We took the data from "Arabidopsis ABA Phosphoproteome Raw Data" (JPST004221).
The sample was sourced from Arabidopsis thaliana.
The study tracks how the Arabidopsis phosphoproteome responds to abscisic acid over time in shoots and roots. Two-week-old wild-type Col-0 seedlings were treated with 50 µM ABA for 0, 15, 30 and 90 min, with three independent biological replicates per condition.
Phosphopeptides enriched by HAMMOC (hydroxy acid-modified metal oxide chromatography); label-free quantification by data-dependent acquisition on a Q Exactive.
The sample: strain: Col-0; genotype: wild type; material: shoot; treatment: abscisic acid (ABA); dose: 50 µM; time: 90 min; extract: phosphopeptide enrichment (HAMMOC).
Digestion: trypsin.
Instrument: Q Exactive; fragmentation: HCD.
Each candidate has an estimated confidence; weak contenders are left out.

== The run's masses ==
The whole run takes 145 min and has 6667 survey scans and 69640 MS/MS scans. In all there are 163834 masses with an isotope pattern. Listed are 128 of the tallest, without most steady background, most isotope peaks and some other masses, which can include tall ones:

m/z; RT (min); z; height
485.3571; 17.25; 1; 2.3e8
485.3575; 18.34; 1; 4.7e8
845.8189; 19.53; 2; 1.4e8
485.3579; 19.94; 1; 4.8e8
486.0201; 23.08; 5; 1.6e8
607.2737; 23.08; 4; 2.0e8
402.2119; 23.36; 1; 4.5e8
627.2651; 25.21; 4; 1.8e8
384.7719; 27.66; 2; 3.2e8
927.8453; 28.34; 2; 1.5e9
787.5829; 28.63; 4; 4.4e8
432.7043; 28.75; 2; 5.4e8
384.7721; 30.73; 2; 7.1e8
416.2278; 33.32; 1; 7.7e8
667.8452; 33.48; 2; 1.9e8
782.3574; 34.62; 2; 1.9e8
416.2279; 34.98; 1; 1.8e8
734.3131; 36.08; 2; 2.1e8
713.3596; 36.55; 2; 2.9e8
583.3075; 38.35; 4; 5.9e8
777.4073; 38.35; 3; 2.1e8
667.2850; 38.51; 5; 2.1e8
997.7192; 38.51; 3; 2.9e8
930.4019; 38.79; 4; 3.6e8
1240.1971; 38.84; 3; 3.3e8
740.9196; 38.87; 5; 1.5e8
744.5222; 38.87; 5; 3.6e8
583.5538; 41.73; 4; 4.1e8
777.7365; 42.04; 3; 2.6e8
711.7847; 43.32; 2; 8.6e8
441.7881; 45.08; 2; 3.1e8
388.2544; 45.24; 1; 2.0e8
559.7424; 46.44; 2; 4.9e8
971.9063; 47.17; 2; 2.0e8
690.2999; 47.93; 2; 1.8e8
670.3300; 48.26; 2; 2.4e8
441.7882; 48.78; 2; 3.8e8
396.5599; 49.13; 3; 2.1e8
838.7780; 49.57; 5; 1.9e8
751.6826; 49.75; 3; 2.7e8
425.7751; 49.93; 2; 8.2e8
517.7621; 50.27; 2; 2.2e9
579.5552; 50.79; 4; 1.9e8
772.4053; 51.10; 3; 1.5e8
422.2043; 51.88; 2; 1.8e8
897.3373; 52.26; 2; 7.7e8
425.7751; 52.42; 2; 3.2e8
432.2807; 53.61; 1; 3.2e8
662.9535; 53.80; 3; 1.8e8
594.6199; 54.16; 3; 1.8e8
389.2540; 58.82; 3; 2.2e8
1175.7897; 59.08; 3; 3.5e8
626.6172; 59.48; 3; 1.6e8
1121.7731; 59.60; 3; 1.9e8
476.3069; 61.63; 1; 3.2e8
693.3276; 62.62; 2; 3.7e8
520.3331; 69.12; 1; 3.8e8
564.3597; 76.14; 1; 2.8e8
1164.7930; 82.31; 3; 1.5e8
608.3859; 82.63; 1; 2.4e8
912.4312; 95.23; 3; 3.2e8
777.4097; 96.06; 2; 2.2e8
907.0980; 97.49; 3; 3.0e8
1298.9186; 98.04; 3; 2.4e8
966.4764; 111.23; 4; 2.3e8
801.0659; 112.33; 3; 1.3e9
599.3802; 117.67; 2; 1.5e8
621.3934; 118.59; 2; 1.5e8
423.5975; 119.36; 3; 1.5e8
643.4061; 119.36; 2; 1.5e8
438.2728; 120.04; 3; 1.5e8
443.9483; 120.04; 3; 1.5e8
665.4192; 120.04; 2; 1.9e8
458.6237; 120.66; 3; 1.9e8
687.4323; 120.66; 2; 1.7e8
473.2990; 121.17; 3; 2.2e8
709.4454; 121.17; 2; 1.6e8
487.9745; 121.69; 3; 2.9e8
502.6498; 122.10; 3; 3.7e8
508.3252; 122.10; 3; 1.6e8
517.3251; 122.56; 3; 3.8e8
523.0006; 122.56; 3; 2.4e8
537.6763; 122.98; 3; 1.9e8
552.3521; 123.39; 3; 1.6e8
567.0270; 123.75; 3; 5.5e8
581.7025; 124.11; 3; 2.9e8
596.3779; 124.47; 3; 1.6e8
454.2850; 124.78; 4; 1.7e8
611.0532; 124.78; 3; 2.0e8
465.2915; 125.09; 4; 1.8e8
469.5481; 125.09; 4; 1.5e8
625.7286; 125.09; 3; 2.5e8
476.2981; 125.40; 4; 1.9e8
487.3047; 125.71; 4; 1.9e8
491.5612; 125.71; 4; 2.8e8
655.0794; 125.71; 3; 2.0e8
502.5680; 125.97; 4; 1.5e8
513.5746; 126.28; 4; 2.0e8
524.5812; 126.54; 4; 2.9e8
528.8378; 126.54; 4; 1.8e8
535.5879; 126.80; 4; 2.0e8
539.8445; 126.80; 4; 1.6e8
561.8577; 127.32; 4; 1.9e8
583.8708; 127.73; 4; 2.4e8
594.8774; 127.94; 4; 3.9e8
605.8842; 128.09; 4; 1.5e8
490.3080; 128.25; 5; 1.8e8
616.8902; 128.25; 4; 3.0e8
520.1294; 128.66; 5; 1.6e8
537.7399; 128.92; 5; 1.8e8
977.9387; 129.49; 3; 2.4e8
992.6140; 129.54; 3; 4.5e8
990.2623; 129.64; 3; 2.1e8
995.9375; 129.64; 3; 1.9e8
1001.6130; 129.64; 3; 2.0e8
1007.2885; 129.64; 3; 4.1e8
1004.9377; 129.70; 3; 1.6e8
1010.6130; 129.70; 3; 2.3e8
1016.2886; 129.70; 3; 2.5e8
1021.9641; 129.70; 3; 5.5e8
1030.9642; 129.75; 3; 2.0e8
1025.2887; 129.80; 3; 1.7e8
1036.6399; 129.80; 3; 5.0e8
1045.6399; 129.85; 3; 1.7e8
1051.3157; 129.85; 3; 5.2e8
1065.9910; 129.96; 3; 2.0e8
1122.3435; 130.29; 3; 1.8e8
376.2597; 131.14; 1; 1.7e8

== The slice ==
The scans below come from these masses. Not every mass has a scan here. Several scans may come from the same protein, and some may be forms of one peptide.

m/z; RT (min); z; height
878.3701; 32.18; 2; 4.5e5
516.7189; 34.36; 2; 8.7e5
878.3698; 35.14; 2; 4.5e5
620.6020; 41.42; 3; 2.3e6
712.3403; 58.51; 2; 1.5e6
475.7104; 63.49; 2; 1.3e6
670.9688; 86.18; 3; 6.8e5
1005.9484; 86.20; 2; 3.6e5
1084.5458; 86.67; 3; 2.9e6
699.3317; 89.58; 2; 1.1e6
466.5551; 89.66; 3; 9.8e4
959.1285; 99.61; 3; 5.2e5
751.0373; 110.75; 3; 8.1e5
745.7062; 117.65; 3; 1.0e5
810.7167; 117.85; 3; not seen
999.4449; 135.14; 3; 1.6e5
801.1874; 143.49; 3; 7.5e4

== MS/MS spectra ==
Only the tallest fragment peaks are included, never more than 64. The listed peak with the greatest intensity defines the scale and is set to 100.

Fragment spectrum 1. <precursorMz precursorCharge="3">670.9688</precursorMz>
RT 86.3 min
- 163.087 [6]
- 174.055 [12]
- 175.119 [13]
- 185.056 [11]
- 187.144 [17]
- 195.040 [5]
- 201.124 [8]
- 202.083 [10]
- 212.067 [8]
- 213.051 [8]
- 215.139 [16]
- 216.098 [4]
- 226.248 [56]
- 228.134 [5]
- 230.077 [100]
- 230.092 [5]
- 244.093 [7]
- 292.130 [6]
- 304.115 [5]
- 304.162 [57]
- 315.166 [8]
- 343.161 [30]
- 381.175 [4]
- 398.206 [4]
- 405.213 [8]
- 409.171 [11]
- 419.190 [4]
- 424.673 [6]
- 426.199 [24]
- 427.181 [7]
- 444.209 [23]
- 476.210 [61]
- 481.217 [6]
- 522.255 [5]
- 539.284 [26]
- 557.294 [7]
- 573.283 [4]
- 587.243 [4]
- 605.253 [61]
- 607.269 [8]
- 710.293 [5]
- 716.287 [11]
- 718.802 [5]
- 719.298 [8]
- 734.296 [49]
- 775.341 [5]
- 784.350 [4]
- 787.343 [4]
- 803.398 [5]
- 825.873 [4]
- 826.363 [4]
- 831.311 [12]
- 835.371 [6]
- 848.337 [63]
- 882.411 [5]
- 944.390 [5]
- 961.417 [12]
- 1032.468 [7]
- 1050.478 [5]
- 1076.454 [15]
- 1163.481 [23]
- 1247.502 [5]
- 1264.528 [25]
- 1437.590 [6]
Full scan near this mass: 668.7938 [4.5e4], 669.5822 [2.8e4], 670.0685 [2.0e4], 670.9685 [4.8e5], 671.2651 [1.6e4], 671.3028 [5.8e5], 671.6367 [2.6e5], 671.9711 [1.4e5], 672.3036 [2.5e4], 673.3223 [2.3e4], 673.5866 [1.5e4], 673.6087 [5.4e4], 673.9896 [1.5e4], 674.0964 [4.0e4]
Likeliest peptide: DNLTLW[+3.9949]TSDLNEEGDER
Posterior probability: 90%
Protein: 14-3-3-like protein GF14 epsilon (GRF10, P48347)
Peak annotations: 175.119 = y1; 304.162 = y2; 419.190 = y3; 476.210 = y4; 605.253 = y5; 734.296 = y6; 848.337 = y7; 424.673 = y7^2+; 961.417 = y8; 481.217 = y8^2+; 1076.454 = y9; 1163.481 = y10; 1264.528 = y11; 784.350 = y13^2+; 230.077 = b2; 343.161 = b3; 444.209 = b4; 557.294 = b5; 1050.478 = b9; 587.243 = y5-H2O; 716.287 = y6-H2O; 831.311 = y7-NH3; 944.390 = y8-NH3; 1247.502 = y11-NH3; 1437.590 = y12-NH3; 718.802 = y12-H2O^2+; 719.298 = y12-NH3^2+; 775.341 = y13-H2O^2+; 825.873 = y14-H2O^2+; 826.363 = y14-NH3^2+; 882.411 = y15-H2O^2+; 212.067 = b2-H2O; 213.051 = b2-NH3; 426.199 = b4-H2O; 427.181 = b4-NH3; 539.284 = b5-H2O; 1032.468 = b9-H2O; 202.083 = a2; 315.166 = a3; 187.144 = internal LT-CO; 215.139 = internal LT; 216.098 = internal NE-CO; 228.134 = internal NL; 244.093 = internal NE; 292.130 = internal W[+3.9949]T; 304.115 = internal TSD; 405.213 = internal TLW[+3.9949]

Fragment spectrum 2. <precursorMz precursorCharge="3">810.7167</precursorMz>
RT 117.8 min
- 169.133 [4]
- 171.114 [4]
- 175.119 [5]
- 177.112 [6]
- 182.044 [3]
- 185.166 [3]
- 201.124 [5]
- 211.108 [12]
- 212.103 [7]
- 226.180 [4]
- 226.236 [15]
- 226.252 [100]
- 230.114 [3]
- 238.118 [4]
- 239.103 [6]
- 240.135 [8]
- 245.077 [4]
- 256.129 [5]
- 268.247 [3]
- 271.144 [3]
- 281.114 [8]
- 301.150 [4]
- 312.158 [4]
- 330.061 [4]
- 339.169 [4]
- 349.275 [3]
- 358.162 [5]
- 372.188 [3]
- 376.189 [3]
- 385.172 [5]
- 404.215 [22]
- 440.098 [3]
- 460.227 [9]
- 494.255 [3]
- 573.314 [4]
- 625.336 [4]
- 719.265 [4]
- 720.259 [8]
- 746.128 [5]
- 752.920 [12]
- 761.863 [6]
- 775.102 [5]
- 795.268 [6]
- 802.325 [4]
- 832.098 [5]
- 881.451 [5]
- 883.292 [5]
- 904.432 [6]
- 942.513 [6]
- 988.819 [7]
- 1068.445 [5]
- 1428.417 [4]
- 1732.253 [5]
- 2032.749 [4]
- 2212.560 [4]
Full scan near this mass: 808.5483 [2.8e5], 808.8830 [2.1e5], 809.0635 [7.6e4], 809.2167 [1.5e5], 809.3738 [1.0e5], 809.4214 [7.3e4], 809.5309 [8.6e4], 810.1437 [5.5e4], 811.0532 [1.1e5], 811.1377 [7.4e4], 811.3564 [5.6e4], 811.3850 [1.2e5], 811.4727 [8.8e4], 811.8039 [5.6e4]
Likeliest peptide: unassigned

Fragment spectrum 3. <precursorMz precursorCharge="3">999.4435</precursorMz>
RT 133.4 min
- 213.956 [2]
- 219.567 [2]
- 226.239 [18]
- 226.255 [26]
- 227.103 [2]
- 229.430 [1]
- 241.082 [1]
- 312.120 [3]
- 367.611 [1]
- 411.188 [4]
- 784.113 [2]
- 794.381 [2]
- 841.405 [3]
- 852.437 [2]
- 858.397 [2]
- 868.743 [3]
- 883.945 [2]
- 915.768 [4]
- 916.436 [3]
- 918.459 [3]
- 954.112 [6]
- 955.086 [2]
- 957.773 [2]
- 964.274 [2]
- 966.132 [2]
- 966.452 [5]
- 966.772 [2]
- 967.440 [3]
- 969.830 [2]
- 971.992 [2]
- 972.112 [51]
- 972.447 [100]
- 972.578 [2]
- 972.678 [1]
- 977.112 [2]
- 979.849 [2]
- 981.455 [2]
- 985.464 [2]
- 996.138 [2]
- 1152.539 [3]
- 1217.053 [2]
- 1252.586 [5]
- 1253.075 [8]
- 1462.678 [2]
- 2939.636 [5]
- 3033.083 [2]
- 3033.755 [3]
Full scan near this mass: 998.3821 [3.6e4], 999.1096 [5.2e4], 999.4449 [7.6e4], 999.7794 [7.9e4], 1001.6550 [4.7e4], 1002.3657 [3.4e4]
Likeliest peptide: no reliable match

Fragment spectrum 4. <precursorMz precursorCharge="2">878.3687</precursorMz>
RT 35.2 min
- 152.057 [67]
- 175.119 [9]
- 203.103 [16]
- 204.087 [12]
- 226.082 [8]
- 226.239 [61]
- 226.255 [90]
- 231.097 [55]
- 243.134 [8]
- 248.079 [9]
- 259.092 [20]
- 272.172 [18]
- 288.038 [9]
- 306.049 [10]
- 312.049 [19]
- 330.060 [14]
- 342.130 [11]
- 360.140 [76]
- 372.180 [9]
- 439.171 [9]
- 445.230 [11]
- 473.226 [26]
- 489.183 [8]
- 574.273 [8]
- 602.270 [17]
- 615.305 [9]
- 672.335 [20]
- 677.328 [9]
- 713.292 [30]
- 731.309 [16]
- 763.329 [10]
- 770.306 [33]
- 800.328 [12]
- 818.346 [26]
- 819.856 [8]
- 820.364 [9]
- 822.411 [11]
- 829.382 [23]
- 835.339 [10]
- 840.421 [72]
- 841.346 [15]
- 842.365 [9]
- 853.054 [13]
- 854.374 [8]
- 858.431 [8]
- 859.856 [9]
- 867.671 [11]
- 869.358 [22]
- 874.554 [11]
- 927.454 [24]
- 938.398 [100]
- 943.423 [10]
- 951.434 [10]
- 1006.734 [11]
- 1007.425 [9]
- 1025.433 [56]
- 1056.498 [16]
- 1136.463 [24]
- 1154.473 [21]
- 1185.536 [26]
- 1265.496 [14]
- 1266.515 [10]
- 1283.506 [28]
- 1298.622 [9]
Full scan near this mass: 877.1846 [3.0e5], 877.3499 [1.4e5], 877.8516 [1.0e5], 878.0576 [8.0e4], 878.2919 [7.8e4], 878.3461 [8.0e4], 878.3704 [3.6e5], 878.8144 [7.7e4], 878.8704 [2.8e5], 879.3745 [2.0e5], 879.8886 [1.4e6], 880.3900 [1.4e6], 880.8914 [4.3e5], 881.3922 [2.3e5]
Likeliest peptide: TEEIEESPAGPSSGS[+79.9663]AK
Posterior probability: 60%
Competing matches: TEEIEESPAGPSS[+79.9663]GSAK (confidence 25%); TEEIEESPAGPS[+79.9663]SGSAK (confidence 10%)
Protein: At4g33625 (At4g33625, Q8GXK1)
Peak annotations (best match): 713.292 = y7; 770.306 = y8; 841.346 = y9; 938.398 = y10; 1025.433 = y11; 1154.473 = y12; 1283.506 = y13; 763.329 = y15^2+; 231.097 = b2; 360.140 = b3; 473.226 = b4; 602.270 = b5; 731.309 = b6; 818.346 = b7; 615.305 = y7-H3PO4; 672.335 = y8-H3PO4; 840.421 = y10-H3PO4; 927.454 = y11-H3PO4; 1007.425 = y11-H2O; 1056.498 = y12-H3PO4; 1136.463 = y12-H2O; 1185.536 = y13-H3PO4; 1265.496 = y13-H2O; 1298.622 = y14-H3PO4; 342.130 = b3-H2O; 800.328 = b7-H2O; 203.103 = a2; 445.230 = a4; 574.273 = a5; 829.382 = p-H3PO4^2+; 869.358 = p-H2O^2+; 243.134 = internal EI; 259.092 = internal EE; 372.180 = internal EEI

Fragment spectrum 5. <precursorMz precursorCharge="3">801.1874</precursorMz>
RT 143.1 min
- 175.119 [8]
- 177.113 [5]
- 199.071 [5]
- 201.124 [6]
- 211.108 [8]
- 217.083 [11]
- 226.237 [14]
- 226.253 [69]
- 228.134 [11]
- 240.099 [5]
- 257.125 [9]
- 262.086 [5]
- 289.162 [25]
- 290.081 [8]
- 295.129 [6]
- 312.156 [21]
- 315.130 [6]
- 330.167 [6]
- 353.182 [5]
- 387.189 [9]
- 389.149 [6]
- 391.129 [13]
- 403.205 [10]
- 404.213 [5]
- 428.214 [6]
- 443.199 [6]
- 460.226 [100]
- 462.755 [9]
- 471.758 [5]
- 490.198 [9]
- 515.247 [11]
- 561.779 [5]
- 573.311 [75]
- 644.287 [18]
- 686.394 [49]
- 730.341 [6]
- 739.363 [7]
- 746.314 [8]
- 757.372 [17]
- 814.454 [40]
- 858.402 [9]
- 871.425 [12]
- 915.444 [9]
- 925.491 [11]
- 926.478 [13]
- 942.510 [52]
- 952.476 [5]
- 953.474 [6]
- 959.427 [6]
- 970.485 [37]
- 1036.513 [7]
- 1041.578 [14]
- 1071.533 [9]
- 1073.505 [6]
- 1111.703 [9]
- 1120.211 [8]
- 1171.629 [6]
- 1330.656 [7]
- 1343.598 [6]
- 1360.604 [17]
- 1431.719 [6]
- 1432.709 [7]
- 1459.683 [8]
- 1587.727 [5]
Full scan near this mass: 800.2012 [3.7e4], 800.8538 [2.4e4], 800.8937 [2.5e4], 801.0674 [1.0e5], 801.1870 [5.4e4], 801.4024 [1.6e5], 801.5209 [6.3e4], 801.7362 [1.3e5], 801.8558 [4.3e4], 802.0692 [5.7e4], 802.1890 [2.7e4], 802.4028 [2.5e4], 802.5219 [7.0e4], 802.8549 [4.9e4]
Likeliest peptide: no confident match
Some peaks fit a peptide that may have been co-isolated: DTLGQEINVTC[+57.0215]EVQQLLGNNR [z=3] - 175.119 = y1; 217.083 = b2; 289.162 = y2; 330.167 = b3; 387.189 = b4; 403.205 = y3; 460.226 = y4; 515.247 = b5; 573.311 = y5; 644.287 = b6; 686.394 = y6; 757.372 = b7; 814.454 = y7; 942.510 = y8; 970.485 = b9; 1041.578 = y9; 1071.533 = b10; 1330.656 = y11; 1360.604 = b12; 1459.683 = b13; 1587.727 = b14

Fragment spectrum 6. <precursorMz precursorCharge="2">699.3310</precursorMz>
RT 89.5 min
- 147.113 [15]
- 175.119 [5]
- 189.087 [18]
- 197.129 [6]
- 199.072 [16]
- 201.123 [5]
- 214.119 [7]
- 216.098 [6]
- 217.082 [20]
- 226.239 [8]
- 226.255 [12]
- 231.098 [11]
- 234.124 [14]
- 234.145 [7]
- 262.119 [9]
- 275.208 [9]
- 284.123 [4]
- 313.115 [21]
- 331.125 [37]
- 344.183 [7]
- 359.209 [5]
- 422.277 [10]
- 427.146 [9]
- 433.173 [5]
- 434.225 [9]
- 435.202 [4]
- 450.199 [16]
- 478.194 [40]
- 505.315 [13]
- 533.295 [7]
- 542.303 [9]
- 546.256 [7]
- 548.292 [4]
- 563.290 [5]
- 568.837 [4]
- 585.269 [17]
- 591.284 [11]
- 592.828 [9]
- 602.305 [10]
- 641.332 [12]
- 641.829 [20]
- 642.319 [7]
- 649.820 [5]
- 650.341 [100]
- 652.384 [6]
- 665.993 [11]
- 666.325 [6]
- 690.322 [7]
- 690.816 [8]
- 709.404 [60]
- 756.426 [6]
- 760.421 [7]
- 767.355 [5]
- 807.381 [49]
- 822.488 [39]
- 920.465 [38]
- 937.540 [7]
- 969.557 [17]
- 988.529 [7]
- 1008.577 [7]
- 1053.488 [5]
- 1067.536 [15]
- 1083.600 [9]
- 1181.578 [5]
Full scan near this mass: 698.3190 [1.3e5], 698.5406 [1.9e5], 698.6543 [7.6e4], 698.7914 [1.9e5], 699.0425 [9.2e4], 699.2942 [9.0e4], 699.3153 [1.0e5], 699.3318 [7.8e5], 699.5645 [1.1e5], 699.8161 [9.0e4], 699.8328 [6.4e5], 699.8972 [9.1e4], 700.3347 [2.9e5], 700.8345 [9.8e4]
Likeliest peptide: DTNFIGFT[+79.9663]FKK
Posterior probability: 99%
Protein: non-specific serine/threonine protein kinase (MYH9.10, F4KFD4)
Peak annotations: 147.113 = y1; 275.208 = y2; 422.277 = y3; 807.381 = y6; 920.465 = y7; 1067.536 = y8; 1181.578 = y9; 217.082 = b2; 331.125 = b3; 478.194 = b4; 591.284 = b5; 505.315 = y4-H3PO4; 652.384 = y5-H3PO4; 709.404 = y6-H3PO4; 822.488 = y7-H3PO4; 969.557 = y8-H3PO4; 1083.600 = y9-H3PO4; 542.303 = y9-H3PO4^2+; 592.828 = y10-H3PO4^2+; 199.072 = b2-H2O; 313.115 = b3-H2O; 189.087 = a2; 450.199 = a4; 650.341 = p-H3PO4^2+; 690.322 = p-H2O^2+; 690.816 = p-NH3^2+; 216.098 = internal TN; 234.124 = internal NF-CO; 262.119 = internal NF

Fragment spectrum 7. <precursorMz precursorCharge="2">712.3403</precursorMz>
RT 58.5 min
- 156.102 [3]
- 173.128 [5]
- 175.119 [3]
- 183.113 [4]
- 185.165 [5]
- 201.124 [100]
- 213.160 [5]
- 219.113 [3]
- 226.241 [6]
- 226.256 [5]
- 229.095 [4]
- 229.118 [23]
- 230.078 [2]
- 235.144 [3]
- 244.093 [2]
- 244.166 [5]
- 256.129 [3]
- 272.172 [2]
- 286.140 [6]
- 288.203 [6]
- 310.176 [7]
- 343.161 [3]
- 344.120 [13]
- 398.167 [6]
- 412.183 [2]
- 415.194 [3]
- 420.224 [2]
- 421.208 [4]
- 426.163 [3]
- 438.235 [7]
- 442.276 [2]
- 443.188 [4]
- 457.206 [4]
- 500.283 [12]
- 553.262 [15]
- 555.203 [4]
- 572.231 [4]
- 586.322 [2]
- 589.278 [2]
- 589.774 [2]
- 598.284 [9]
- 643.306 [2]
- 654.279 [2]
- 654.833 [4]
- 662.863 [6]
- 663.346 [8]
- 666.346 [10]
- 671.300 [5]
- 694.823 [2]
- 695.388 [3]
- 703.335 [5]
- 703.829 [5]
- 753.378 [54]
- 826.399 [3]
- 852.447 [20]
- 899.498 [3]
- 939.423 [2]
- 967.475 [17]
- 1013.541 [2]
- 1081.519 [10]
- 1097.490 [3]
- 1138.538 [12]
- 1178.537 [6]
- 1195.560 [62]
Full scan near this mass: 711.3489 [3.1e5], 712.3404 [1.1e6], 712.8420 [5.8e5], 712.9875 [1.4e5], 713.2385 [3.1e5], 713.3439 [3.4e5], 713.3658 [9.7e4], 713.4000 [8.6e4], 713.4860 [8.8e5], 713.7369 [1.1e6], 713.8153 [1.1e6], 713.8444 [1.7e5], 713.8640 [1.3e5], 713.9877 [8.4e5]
Likeliest peptide: DIGGNDVSLDQYK
Posterior probability: 99%
Protein: Probable glutathione peroxidase 2 (GPX2, O04922)
Peak annotations: 310.176 = y2; 438.235 = y3; 553.262 = y4; 666.346 = y5; 753.378 = y6; 852.447 = y7; 967.475 = y8; 1081.519 = y9; 1138.538 = y10; 1195.560 = y11; 598.284 = y11^2+; 229.118 = b2; 286.140 = b3; 343.161 = b4; 457.206 = b5; 572.231 = b6; 671.300 = b7; 420.224 = y3-H2O; 421.208 = y3-NH3; 1178.537 = y11-NH3; 589.278 = y11-H2O^2+; 589.774 = y11-NH3^2+; 555.203 = b6-NH3; 654.279 = b7-NH3; 201.124 = a2; 643.306 = a7; 703.335 = p-H2O^2+; 703.829 = p-NH3^2+; 229.095 = internal GGN; 230.078 = internal ND; 244.093 = internal DQ; 344.120 = internal GGND

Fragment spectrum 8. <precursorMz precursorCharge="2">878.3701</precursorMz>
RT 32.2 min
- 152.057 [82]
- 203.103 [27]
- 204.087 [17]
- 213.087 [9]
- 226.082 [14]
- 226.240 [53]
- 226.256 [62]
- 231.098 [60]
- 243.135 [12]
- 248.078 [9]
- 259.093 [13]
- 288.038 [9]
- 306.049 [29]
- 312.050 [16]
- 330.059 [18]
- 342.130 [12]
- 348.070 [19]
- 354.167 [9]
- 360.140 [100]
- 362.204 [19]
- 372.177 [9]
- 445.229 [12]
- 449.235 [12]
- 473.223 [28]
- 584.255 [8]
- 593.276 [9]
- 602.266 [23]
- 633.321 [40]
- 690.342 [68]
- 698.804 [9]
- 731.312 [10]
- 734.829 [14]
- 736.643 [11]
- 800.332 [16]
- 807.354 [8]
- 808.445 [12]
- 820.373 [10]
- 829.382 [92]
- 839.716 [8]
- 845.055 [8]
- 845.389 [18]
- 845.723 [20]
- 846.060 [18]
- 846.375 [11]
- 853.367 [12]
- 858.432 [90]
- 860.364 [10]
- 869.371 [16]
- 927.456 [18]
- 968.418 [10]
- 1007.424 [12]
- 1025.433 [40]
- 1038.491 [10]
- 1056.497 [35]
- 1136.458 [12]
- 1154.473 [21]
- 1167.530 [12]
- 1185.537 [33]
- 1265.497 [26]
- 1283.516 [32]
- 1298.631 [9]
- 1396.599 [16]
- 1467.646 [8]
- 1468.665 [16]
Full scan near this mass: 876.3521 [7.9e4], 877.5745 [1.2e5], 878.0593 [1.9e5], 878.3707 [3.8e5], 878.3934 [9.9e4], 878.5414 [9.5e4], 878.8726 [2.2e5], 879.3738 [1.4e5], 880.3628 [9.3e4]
Likeliest peptide: TEEIEES[+79.9663]PAGPSSGSAK
Posterior probability: 99%
Protein: At4g33625 (At4g33625, Q8GXK1)
Peak annotations: 362.204 = y4; 449.235 = y5; 633.321 = y7; 690.342 = y8; 858.432 = y10; 1025.433 = y11; 1154.473 = y12; 1283.516 = y13; 1396.599 = y14; 698.804 = y14^2+; 231.098 = b2; 360.140 = b3; 473.223 = b4; 602.266 = b5; 731.312 = b6; 927.456 = y11-H3PO4; 1007.424 = y11-H2O; 1056.497 = y12-H3PO4; 1136.458 = y12-H2O; 1185.537 = y13-H3PO4; 1265.497 = y13-H2O; 593.276 = y13-H3PO4^2+; 1298.631 = y14-H3PO4; 213.087 = b2-H2O; 342.130 = b3-H2O; 584.255 = b5-H2O; 800.332 = b7-H3PO4; 968.418 = b9-H3PO4; 203.103 = a2; 445.229 = a4; 829.382 = p-H3PO4^2+; 869.371 = p-H2O^2+; 243.135 = internal EI; 259.093 = internal EE; 354.167 = internal EEI-H2O; 372.177 = internal EEI

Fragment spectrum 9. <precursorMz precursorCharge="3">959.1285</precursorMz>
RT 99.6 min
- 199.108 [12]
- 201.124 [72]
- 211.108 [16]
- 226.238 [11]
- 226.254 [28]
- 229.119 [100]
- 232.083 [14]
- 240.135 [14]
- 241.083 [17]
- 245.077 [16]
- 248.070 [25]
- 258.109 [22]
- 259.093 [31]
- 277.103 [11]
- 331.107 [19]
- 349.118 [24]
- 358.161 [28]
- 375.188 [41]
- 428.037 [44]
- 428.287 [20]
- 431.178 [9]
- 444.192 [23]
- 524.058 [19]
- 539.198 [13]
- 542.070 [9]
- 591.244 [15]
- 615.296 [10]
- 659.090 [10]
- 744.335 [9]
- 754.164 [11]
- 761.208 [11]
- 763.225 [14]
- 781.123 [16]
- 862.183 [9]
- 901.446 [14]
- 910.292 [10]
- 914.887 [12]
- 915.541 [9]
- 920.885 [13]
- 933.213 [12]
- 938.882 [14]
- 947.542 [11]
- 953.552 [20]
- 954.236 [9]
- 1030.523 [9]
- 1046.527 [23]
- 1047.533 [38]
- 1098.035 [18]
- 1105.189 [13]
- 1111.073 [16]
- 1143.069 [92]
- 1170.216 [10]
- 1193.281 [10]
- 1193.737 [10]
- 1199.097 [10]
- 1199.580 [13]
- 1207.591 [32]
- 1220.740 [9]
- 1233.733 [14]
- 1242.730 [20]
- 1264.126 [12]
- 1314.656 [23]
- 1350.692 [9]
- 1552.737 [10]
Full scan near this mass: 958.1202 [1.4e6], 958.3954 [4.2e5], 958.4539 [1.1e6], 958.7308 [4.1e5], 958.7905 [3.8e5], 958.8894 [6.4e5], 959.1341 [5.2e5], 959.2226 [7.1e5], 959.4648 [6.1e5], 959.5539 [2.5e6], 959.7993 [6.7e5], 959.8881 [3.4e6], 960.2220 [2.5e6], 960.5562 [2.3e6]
Likeliest peptide: SC[+57.0215]TIEPEC[+57.0215]IIGQHSILM[+15.9949]EGSLVETR
Posterior probability: 60%
Protein: Gamma carbonic anhydrase-like 1, mitochondrial (GAMMACAL1, Q9FMV1) (or a close relative), if the peptide is right
Peak annotations: 1350.692 = y12; 1143.069 = y20^2+; 1207.591 = y21^2+; 1264.126 = y22^2+; 1314.656 = y23^2+; 248.070 = b2; 349.118 = b3; 591.244 = b5; 1111.073 = y20-CH4SO^2+; 331.107 = b3-H2O; 444.192 = b4-H2O

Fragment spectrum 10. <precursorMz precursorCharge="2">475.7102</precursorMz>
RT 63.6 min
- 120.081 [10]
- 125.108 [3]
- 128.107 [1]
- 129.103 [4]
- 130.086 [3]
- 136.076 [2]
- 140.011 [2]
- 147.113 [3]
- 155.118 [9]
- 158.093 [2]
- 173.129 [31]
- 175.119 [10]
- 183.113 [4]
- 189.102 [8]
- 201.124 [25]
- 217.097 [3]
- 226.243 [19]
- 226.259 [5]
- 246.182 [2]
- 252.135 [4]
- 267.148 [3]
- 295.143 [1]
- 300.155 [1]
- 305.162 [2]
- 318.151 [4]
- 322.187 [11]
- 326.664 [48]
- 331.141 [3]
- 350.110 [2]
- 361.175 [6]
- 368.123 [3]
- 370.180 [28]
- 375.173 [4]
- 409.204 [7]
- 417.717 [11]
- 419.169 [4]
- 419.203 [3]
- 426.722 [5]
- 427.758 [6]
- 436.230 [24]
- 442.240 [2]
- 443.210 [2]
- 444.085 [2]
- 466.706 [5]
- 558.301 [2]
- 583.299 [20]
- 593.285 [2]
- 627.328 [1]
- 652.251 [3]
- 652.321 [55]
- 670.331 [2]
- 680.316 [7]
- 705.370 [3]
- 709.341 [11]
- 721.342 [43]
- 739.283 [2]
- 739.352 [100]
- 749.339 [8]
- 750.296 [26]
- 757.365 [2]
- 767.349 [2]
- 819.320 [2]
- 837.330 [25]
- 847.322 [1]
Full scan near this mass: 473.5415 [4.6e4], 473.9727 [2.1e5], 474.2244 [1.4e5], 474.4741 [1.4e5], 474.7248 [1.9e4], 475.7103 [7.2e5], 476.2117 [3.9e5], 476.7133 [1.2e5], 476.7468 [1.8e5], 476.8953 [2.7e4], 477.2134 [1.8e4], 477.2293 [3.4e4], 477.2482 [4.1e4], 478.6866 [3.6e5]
Likeliest peptide: LSS[+79.9663]FNFR
Posterior probability: 99%
Protein: U-box domain-containing protein 45 (PUB45, Q9C7G1)
Peak annotations: 175.119 = y1; 322.187 = y2; 436.230 = y3; 583.299 = y4; 750.296 = y5; 837.330 = y6; 419.169 = y6^2+; 201.124 = b2; 368.123 = b3; 158.093 = y1-NH3; 305.162 = y2-NH3; 419.203 = y3-NH3; 652.321 = y5-H3PO4; 326.664 = y5-H3PO4^2+; 739.352 = y6-H3PO4; 819.320 = y6-H2O; 370.180 = y6-H3PO4^2+; 183.113 = b2-H2O; 350.110 = b3-H2O; 173.129 = a2; 426.722 = p-H3PO4^2+; 466.706 = p-H2O^2+; 120.081 = imm(F)

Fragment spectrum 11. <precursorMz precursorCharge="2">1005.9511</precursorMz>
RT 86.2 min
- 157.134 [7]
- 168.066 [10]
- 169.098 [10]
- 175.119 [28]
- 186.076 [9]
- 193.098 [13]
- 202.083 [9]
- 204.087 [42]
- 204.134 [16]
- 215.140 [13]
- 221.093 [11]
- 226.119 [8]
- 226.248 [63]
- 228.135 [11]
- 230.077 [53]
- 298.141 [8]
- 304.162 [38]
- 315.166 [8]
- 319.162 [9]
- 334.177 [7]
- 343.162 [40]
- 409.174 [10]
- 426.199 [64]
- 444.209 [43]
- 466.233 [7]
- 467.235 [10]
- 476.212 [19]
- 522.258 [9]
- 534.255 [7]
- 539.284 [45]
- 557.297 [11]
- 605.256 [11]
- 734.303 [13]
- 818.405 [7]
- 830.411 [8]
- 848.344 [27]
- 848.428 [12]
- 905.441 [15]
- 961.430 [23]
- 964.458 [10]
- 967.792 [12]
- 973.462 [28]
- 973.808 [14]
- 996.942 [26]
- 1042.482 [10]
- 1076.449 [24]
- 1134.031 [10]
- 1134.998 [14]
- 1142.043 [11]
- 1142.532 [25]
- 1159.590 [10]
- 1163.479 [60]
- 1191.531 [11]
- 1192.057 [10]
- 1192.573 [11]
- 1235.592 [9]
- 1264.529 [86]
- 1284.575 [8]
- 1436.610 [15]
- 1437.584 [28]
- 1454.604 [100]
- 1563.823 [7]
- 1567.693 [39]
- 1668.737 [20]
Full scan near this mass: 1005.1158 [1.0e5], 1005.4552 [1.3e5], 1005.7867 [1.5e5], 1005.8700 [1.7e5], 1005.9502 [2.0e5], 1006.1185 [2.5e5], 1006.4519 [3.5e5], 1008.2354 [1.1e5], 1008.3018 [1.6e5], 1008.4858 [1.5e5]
Same neutral mass as scan 1, in a different charge state and at about the same time. Recurring here: scan 1's y4, y5, y6, y7, y8, y9, y10 and y11.
Likeliest peptide: DNLTLW[+3.9949]TSDLNEEGDER
Posterior probability: 90%
Protein: 14-3-3-like protein GF14 epsilon (GRF10, P48347)
Peak annotations: 175.119 = y1; 304.162 = y2; 476.212 = y4; 605.256 = y5; 734.303 = y6; 848.344 = y7; 961.430 = y8; 1076.449 = y9; 1163.479 = y10; 1264.529 = y11; 1454.604 = y12; 1567.693 = y13; 1668.737 = y14; 230.077 = b2; 343.162 = b3; 444.209 = b4; 557.297 = b5; 848.428 = b7; 1436.610 = y12-H2O; 1437.584 = y12-NH3; 426.199 = b4-H2O; 539.284 = b5-H2O; 830.411 = b7-H2O; 202.083 = a2; 315.166 = a3; 996.942 = p-H2O^2+; 215.140 = internal LT; 228.135 = internal NL

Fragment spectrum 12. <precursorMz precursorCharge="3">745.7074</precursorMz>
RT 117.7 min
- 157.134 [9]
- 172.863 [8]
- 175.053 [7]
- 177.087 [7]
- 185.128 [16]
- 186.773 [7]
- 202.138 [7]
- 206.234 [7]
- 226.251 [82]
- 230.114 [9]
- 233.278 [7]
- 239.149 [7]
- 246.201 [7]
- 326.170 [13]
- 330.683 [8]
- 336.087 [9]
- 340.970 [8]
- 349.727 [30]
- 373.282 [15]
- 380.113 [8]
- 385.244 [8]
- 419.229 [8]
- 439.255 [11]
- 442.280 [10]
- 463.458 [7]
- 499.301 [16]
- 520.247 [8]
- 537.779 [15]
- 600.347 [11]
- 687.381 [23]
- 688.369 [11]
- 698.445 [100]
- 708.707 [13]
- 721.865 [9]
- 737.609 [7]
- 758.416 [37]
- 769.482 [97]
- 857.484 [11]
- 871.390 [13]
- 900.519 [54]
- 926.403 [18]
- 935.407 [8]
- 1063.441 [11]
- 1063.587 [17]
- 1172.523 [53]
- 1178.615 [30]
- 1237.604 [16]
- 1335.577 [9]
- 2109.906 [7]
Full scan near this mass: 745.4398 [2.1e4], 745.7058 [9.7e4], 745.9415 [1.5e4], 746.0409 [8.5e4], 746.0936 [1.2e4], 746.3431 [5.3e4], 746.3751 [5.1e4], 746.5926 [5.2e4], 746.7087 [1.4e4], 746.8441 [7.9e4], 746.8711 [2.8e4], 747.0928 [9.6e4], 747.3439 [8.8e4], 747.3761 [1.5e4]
Likeliest peptide: ALAYS[+79.9663]TVGTLDYMAPEVLLK
Posterior probability: 60%
Competing matches: ALAYST[+79.9663]VGTLDYMAPEVLLK (confidence 25%)
Protein: non-specific serine/threonine protein kinase (MYH9.10, F4KFD4)
Peak annotations (best match): 373.282 = y3; 698.445 = y6; 349.727 = y6^2+; 769.482 = y7; 385.244 = y7^2+; 900.519 = y8; 1063.587 = y9; 1178.615 = y10; 185.128 = b2; 419.229 = b4; 1172.523 = b11; 1335.577 = b12; 688.369 = b7-H3PO4; 926.403 = b9-H2O; 1237.604 = b12-H3PO4; 157.134 = a2; 326.170 = internal PEV; 439.255 = internal PEVL

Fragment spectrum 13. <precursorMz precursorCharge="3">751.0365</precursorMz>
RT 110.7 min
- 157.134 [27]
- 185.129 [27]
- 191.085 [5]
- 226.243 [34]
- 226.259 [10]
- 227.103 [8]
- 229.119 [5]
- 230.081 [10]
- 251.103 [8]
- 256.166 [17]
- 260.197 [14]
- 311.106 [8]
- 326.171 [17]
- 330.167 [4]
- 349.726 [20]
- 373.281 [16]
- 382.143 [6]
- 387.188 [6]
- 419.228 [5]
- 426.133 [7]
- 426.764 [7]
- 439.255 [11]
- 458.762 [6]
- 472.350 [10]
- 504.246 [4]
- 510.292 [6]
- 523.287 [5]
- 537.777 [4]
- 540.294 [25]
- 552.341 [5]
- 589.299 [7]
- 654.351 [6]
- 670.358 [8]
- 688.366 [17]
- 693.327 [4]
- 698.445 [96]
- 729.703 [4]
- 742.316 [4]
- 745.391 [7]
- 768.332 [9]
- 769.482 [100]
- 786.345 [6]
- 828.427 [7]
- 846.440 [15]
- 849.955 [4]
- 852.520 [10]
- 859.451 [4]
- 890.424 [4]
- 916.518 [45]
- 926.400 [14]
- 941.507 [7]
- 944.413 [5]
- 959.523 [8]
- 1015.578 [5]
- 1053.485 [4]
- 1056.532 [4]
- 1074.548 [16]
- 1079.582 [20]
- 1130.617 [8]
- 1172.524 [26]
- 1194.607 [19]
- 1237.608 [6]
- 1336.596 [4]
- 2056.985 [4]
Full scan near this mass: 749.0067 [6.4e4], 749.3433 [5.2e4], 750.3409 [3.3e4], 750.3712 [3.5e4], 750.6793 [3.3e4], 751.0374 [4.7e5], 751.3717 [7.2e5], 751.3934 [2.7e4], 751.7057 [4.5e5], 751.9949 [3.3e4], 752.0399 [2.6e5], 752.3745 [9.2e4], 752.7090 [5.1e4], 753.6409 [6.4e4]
Likeliest peptide: ALAYS[+79.9663]TVGTLDYM[+15.9949]APEVLLK
Posterior probability: 80%
Competing matches: ALAYST[+79.9663]VGTLDYM[+15.9949]APEVLLK (confidence 15%)
Protein: non-specific serine/threonine protein kinase (MYH9.10, F4KFD4)
Peak annotations (best match): 260.197 = y2; 373.281 = y3; 472.350 = y4; 698.445 = y6; 349.726 = y6^2+; 769.482 = y7; 916.518 = y8; 458.762 = y8^2+; 1079.582 = y9; 540.294 = y9^2+; 1194.607 = y10; 654.351 = y11^2+; 185.129 = b2; 256.166 = b3; 419.228 = b4; 786.345 = b7; 944.413 = b9; 1172.524 = b11; 852.520 = y8-CH4SO; 426.764 = y8-CH4SO^2+; 1015.578 = y9-CH4SO; 1130.617 = y10-CH4SO; 589.299 = b6-H3PO4; 688.366 = b7-H3PO4; 768.332 = b7-H2O; 745.391 = b8-H3PO4; 846.440 = b9-H3PO4; 926.400 = b9-H2O; 959.523 = b10-H3PO4; 1074.548 = b11-H3PO4; 1237.608 = b12-H3PO4; 157.134 = a2; 729.703 = p-CH4SO^3+; 227.103 = internal PE; 229.119 = internal LD; 311.106 = internal YM[+15.9949]; 326.171 = internal PEV; 330.167 = internal TLD; 382.143 = internal YM[+15.9949]A; 387.188 = internal GTLD; 426.133 = internal DYM[+15.9949]; 439.255 = internal PEVL; 552.341 = internal PEVLL

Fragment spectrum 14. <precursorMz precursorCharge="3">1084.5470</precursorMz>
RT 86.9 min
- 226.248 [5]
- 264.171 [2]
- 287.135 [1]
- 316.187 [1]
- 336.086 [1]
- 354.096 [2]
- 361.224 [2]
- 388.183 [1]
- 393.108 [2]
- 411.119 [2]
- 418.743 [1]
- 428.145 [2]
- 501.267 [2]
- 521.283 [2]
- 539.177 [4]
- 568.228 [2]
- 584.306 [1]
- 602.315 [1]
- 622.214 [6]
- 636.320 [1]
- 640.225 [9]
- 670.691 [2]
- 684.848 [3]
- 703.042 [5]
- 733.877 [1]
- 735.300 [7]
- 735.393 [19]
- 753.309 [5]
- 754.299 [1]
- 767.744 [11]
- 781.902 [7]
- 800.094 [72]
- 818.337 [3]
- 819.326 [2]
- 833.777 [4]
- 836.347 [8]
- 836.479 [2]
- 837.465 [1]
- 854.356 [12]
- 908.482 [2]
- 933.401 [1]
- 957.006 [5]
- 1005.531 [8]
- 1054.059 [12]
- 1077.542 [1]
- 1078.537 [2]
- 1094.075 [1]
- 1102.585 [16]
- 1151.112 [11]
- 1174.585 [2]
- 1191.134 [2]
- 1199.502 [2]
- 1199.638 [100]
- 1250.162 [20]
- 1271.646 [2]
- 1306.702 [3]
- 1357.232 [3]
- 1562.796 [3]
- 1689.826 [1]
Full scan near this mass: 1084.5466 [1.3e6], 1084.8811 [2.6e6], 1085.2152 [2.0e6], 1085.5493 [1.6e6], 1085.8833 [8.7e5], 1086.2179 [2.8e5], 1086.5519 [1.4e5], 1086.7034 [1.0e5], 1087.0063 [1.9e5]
Likeliest peptide: no reliable match

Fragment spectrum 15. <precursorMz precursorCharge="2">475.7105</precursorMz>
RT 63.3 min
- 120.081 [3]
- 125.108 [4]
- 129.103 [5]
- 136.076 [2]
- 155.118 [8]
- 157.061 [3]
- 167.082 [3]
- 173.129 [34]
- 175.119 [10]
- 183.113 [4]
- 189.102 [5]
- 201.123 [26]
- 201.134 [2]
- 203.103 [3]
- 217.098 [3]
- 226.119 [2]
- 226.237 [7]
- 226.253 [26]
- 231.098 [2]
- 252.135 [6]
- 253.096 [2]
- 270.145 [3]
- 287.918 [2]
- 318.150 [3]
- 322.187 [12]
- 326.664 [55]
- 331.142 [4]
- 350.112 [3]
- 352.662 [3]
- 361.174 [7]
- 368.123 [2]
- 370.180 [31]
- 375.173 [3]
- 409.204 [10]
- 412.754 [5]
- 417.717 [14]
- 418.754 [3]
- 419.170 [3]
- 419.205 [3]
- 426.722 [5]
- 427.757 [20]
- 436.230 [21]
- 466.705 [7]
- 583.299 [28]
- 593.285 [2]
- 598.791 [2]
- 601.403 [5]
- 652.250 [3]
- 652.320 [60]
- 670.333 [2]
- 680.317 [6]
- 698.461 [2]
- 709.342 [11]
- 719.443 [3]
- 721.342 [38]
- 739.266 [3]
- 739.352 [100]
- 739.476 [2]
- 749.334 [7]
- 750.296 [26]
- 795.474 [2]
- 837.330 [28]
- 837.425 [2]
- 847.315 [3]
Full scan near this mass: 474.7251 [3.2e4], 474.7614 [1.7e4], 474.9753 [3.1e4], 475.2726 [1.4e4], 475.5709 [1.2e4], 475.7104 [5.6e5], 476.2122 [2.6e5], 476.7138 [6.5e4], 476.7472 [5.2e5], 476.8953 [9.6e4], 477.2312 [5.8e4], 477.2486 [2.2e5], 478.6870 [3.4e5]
Same precursor as scan 10 and at about the same time. Recurring here: that scan's b3, y1, y2, y3, y4, y5, y6 and y6^2+.
Likeliest peptide: LSS[+79.9663]FNFR
Posterior probability: 99%
Protein: U-box domain-containing protein 45 (PUB45, Q9C7G1)
Peak annotations: 175.119 = y1; 322.187 = y2; 436.230 = y3; 583.299 = y4; 750.296 = y5; 837.330 = y6; 419.170 = y6^2+; 201.123 = b2; 368.123 = b3; 419.205 = y3-NH3; 652.320 = y5-H3PO4; 326.664 = y5-H3PO4^2+; 739.352 = y6-H3PO4; 370.180 = y6-H3PO4^2+; 183.113 = b2-H2O; 270.145 = b3-H3PO4; 350.112 = b3-H2O; 173.129 = a2; 426.722 = p-H3PO4^2+; 466.705 = p-H2O^2+; 120.081 = imm(F)

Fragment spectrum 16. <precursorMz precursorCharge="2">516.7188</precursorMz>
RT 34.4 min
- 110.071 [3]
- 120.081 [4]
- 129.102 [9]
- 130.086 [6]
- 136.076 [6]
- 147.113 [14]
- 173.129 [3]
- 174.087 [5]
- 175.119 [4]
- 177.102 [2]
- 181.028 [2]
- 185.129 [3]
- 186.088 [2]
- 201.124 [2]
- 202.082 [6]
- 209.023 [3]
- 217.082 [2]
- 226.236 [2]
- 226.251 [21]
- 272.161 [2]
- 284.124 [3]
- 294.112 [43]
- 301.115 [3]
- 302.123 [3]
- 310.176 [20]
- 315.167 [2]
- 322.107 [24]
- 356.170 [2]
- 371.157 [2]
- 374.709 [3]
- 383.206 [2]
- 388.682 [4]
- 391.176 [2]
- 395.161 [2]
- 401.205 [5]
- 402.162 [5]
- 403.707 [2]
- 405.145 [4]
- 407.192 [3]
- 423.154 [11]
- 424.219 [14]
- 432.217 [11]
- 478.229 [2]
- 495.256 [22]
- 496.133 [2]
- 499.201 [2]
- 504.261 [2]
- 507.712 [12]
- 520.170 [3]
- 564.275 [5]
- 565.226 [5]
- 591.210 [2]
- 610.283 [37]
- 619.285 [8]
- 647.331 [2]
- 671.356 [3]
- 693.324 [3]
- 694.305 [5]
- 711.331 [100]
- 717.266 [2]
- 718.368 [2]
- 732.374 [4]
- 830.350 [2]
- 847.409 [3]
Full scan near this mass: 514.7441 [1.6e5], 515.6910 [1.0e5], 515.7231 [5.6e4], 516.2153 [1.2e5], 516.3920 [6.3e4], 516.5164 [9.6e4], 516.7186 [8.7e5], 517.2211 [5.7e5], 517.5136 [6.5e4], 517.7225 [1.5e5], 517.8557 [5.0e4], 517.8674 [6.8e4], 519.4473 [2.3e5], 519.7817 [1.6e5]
Likeliest peptide: C[+47.9847]GLTDANYK
Posterior probability: 85%
Protein: Probable glutathione peroxidase 2 (GPX2, O04922)
Peak annotations: 147.113 = y1; 310.176 = y2; 424.219 = y3; 495.256 = y4; 610.283 = y5; 711.331 = y6; 356.170 = y6^2+; 209.023 = b2; 322.107 = b3; 423.154 = b4; 129.102 = y1-H2O; 130.086 = y1-NH3; 407.192 = y3-NH3; 478.229 = y4-NH3; 693.324 = y6-H2O; 694.305 = y6-NH3; 403.707 = y7-H2O^2+; 432.217 = y8-H2O^2+; 405.145 = b4-H2O; 520.170 = b5-H2O; 591.210 = b6-H2O; 181.028 = a2; 294.112 = a3; 395.161 = a4; 507.712 = p-H2O^2+; 186.088 = internal AN; 217.082 = internal TD; 272.161 = internal GLT; 301.115 = internal DAN; 401.205 = internal LTDA; 402.162 = internal TDAN; 136.076 = imm(Y)

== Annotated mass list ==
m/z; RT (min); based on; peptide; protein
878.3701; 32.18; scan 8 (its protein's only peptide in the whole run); TEEIEES[+79.9663]PAGPSSGSAK; At4g33625 (Q8GXK1) (rests on one peptide)
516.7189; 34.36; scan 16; C[+47.9847]GLTDANYK; GPX2
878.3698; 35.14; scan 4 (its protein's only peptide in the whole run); TEEIEESPAGPSSGS[+79.9663]AK (site uncertain); At4g33625 (Q8GXK1) (rests on one peptide)
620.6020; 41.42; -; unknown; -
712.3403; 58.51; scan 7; DIGGNDVSLDQYK; GPX2
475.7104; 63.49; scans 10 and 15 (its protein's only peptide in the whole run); LSS[+79.9663]FNFR; PUB45 (rests on one peptide)
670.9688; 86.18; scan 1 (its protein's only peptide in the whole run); DNLTLW[+3.9949]TSDLNEEGDER; GRF10 (rests on one peptide)
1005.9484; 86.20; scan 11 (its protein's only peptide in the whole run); DNLTLW[+3.9949]TSDLNEEGDER; GRF10 (rests on one peptide)
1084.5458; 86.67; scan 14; unknown; -
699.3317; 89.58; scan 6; DTNFIGFT[+79.9663]FKK; MYH9.10
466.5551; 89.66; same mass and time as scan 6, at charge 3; DTNFIGFT[+79.9663]FKK; MYH9.10
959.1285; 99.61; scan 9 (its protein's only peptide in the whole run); SC[+57.0215]TIEPEC[+57.0215]IIGQHSILM[+15.9949]EGSLVETR (uncertain); GAMMACAL1 (or a close relative), if the peptide is right (rests on one peptide)
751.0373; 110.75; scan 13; ALAYS[+79.9663]TVGTLDYM[+15.9949]APEVLLK (site uncertain); MYH9.10
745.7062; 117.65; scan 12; ALAYS[+79.9663]TVGTLDYMAPEVLLK (site uncertain); MYH9.10
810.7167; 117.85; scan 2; unknown; -
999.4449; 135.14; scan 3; unknown; -
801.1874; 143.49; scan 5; unknown; -

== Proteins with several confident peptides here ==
- Scans 6, 12 and 13: 2 peptides of non-specific serine/threonine protein kinase (MYH9.10, F4KFD4). These scans cover residues 299-318 and 459-469 of its 516 residues.
- Scans 7 and 16: 2 peptides of Probable glutathione peroxidase 2 (GPX2, O04922). These scans cover residues 16-28 and 41-49 of its 169 residues.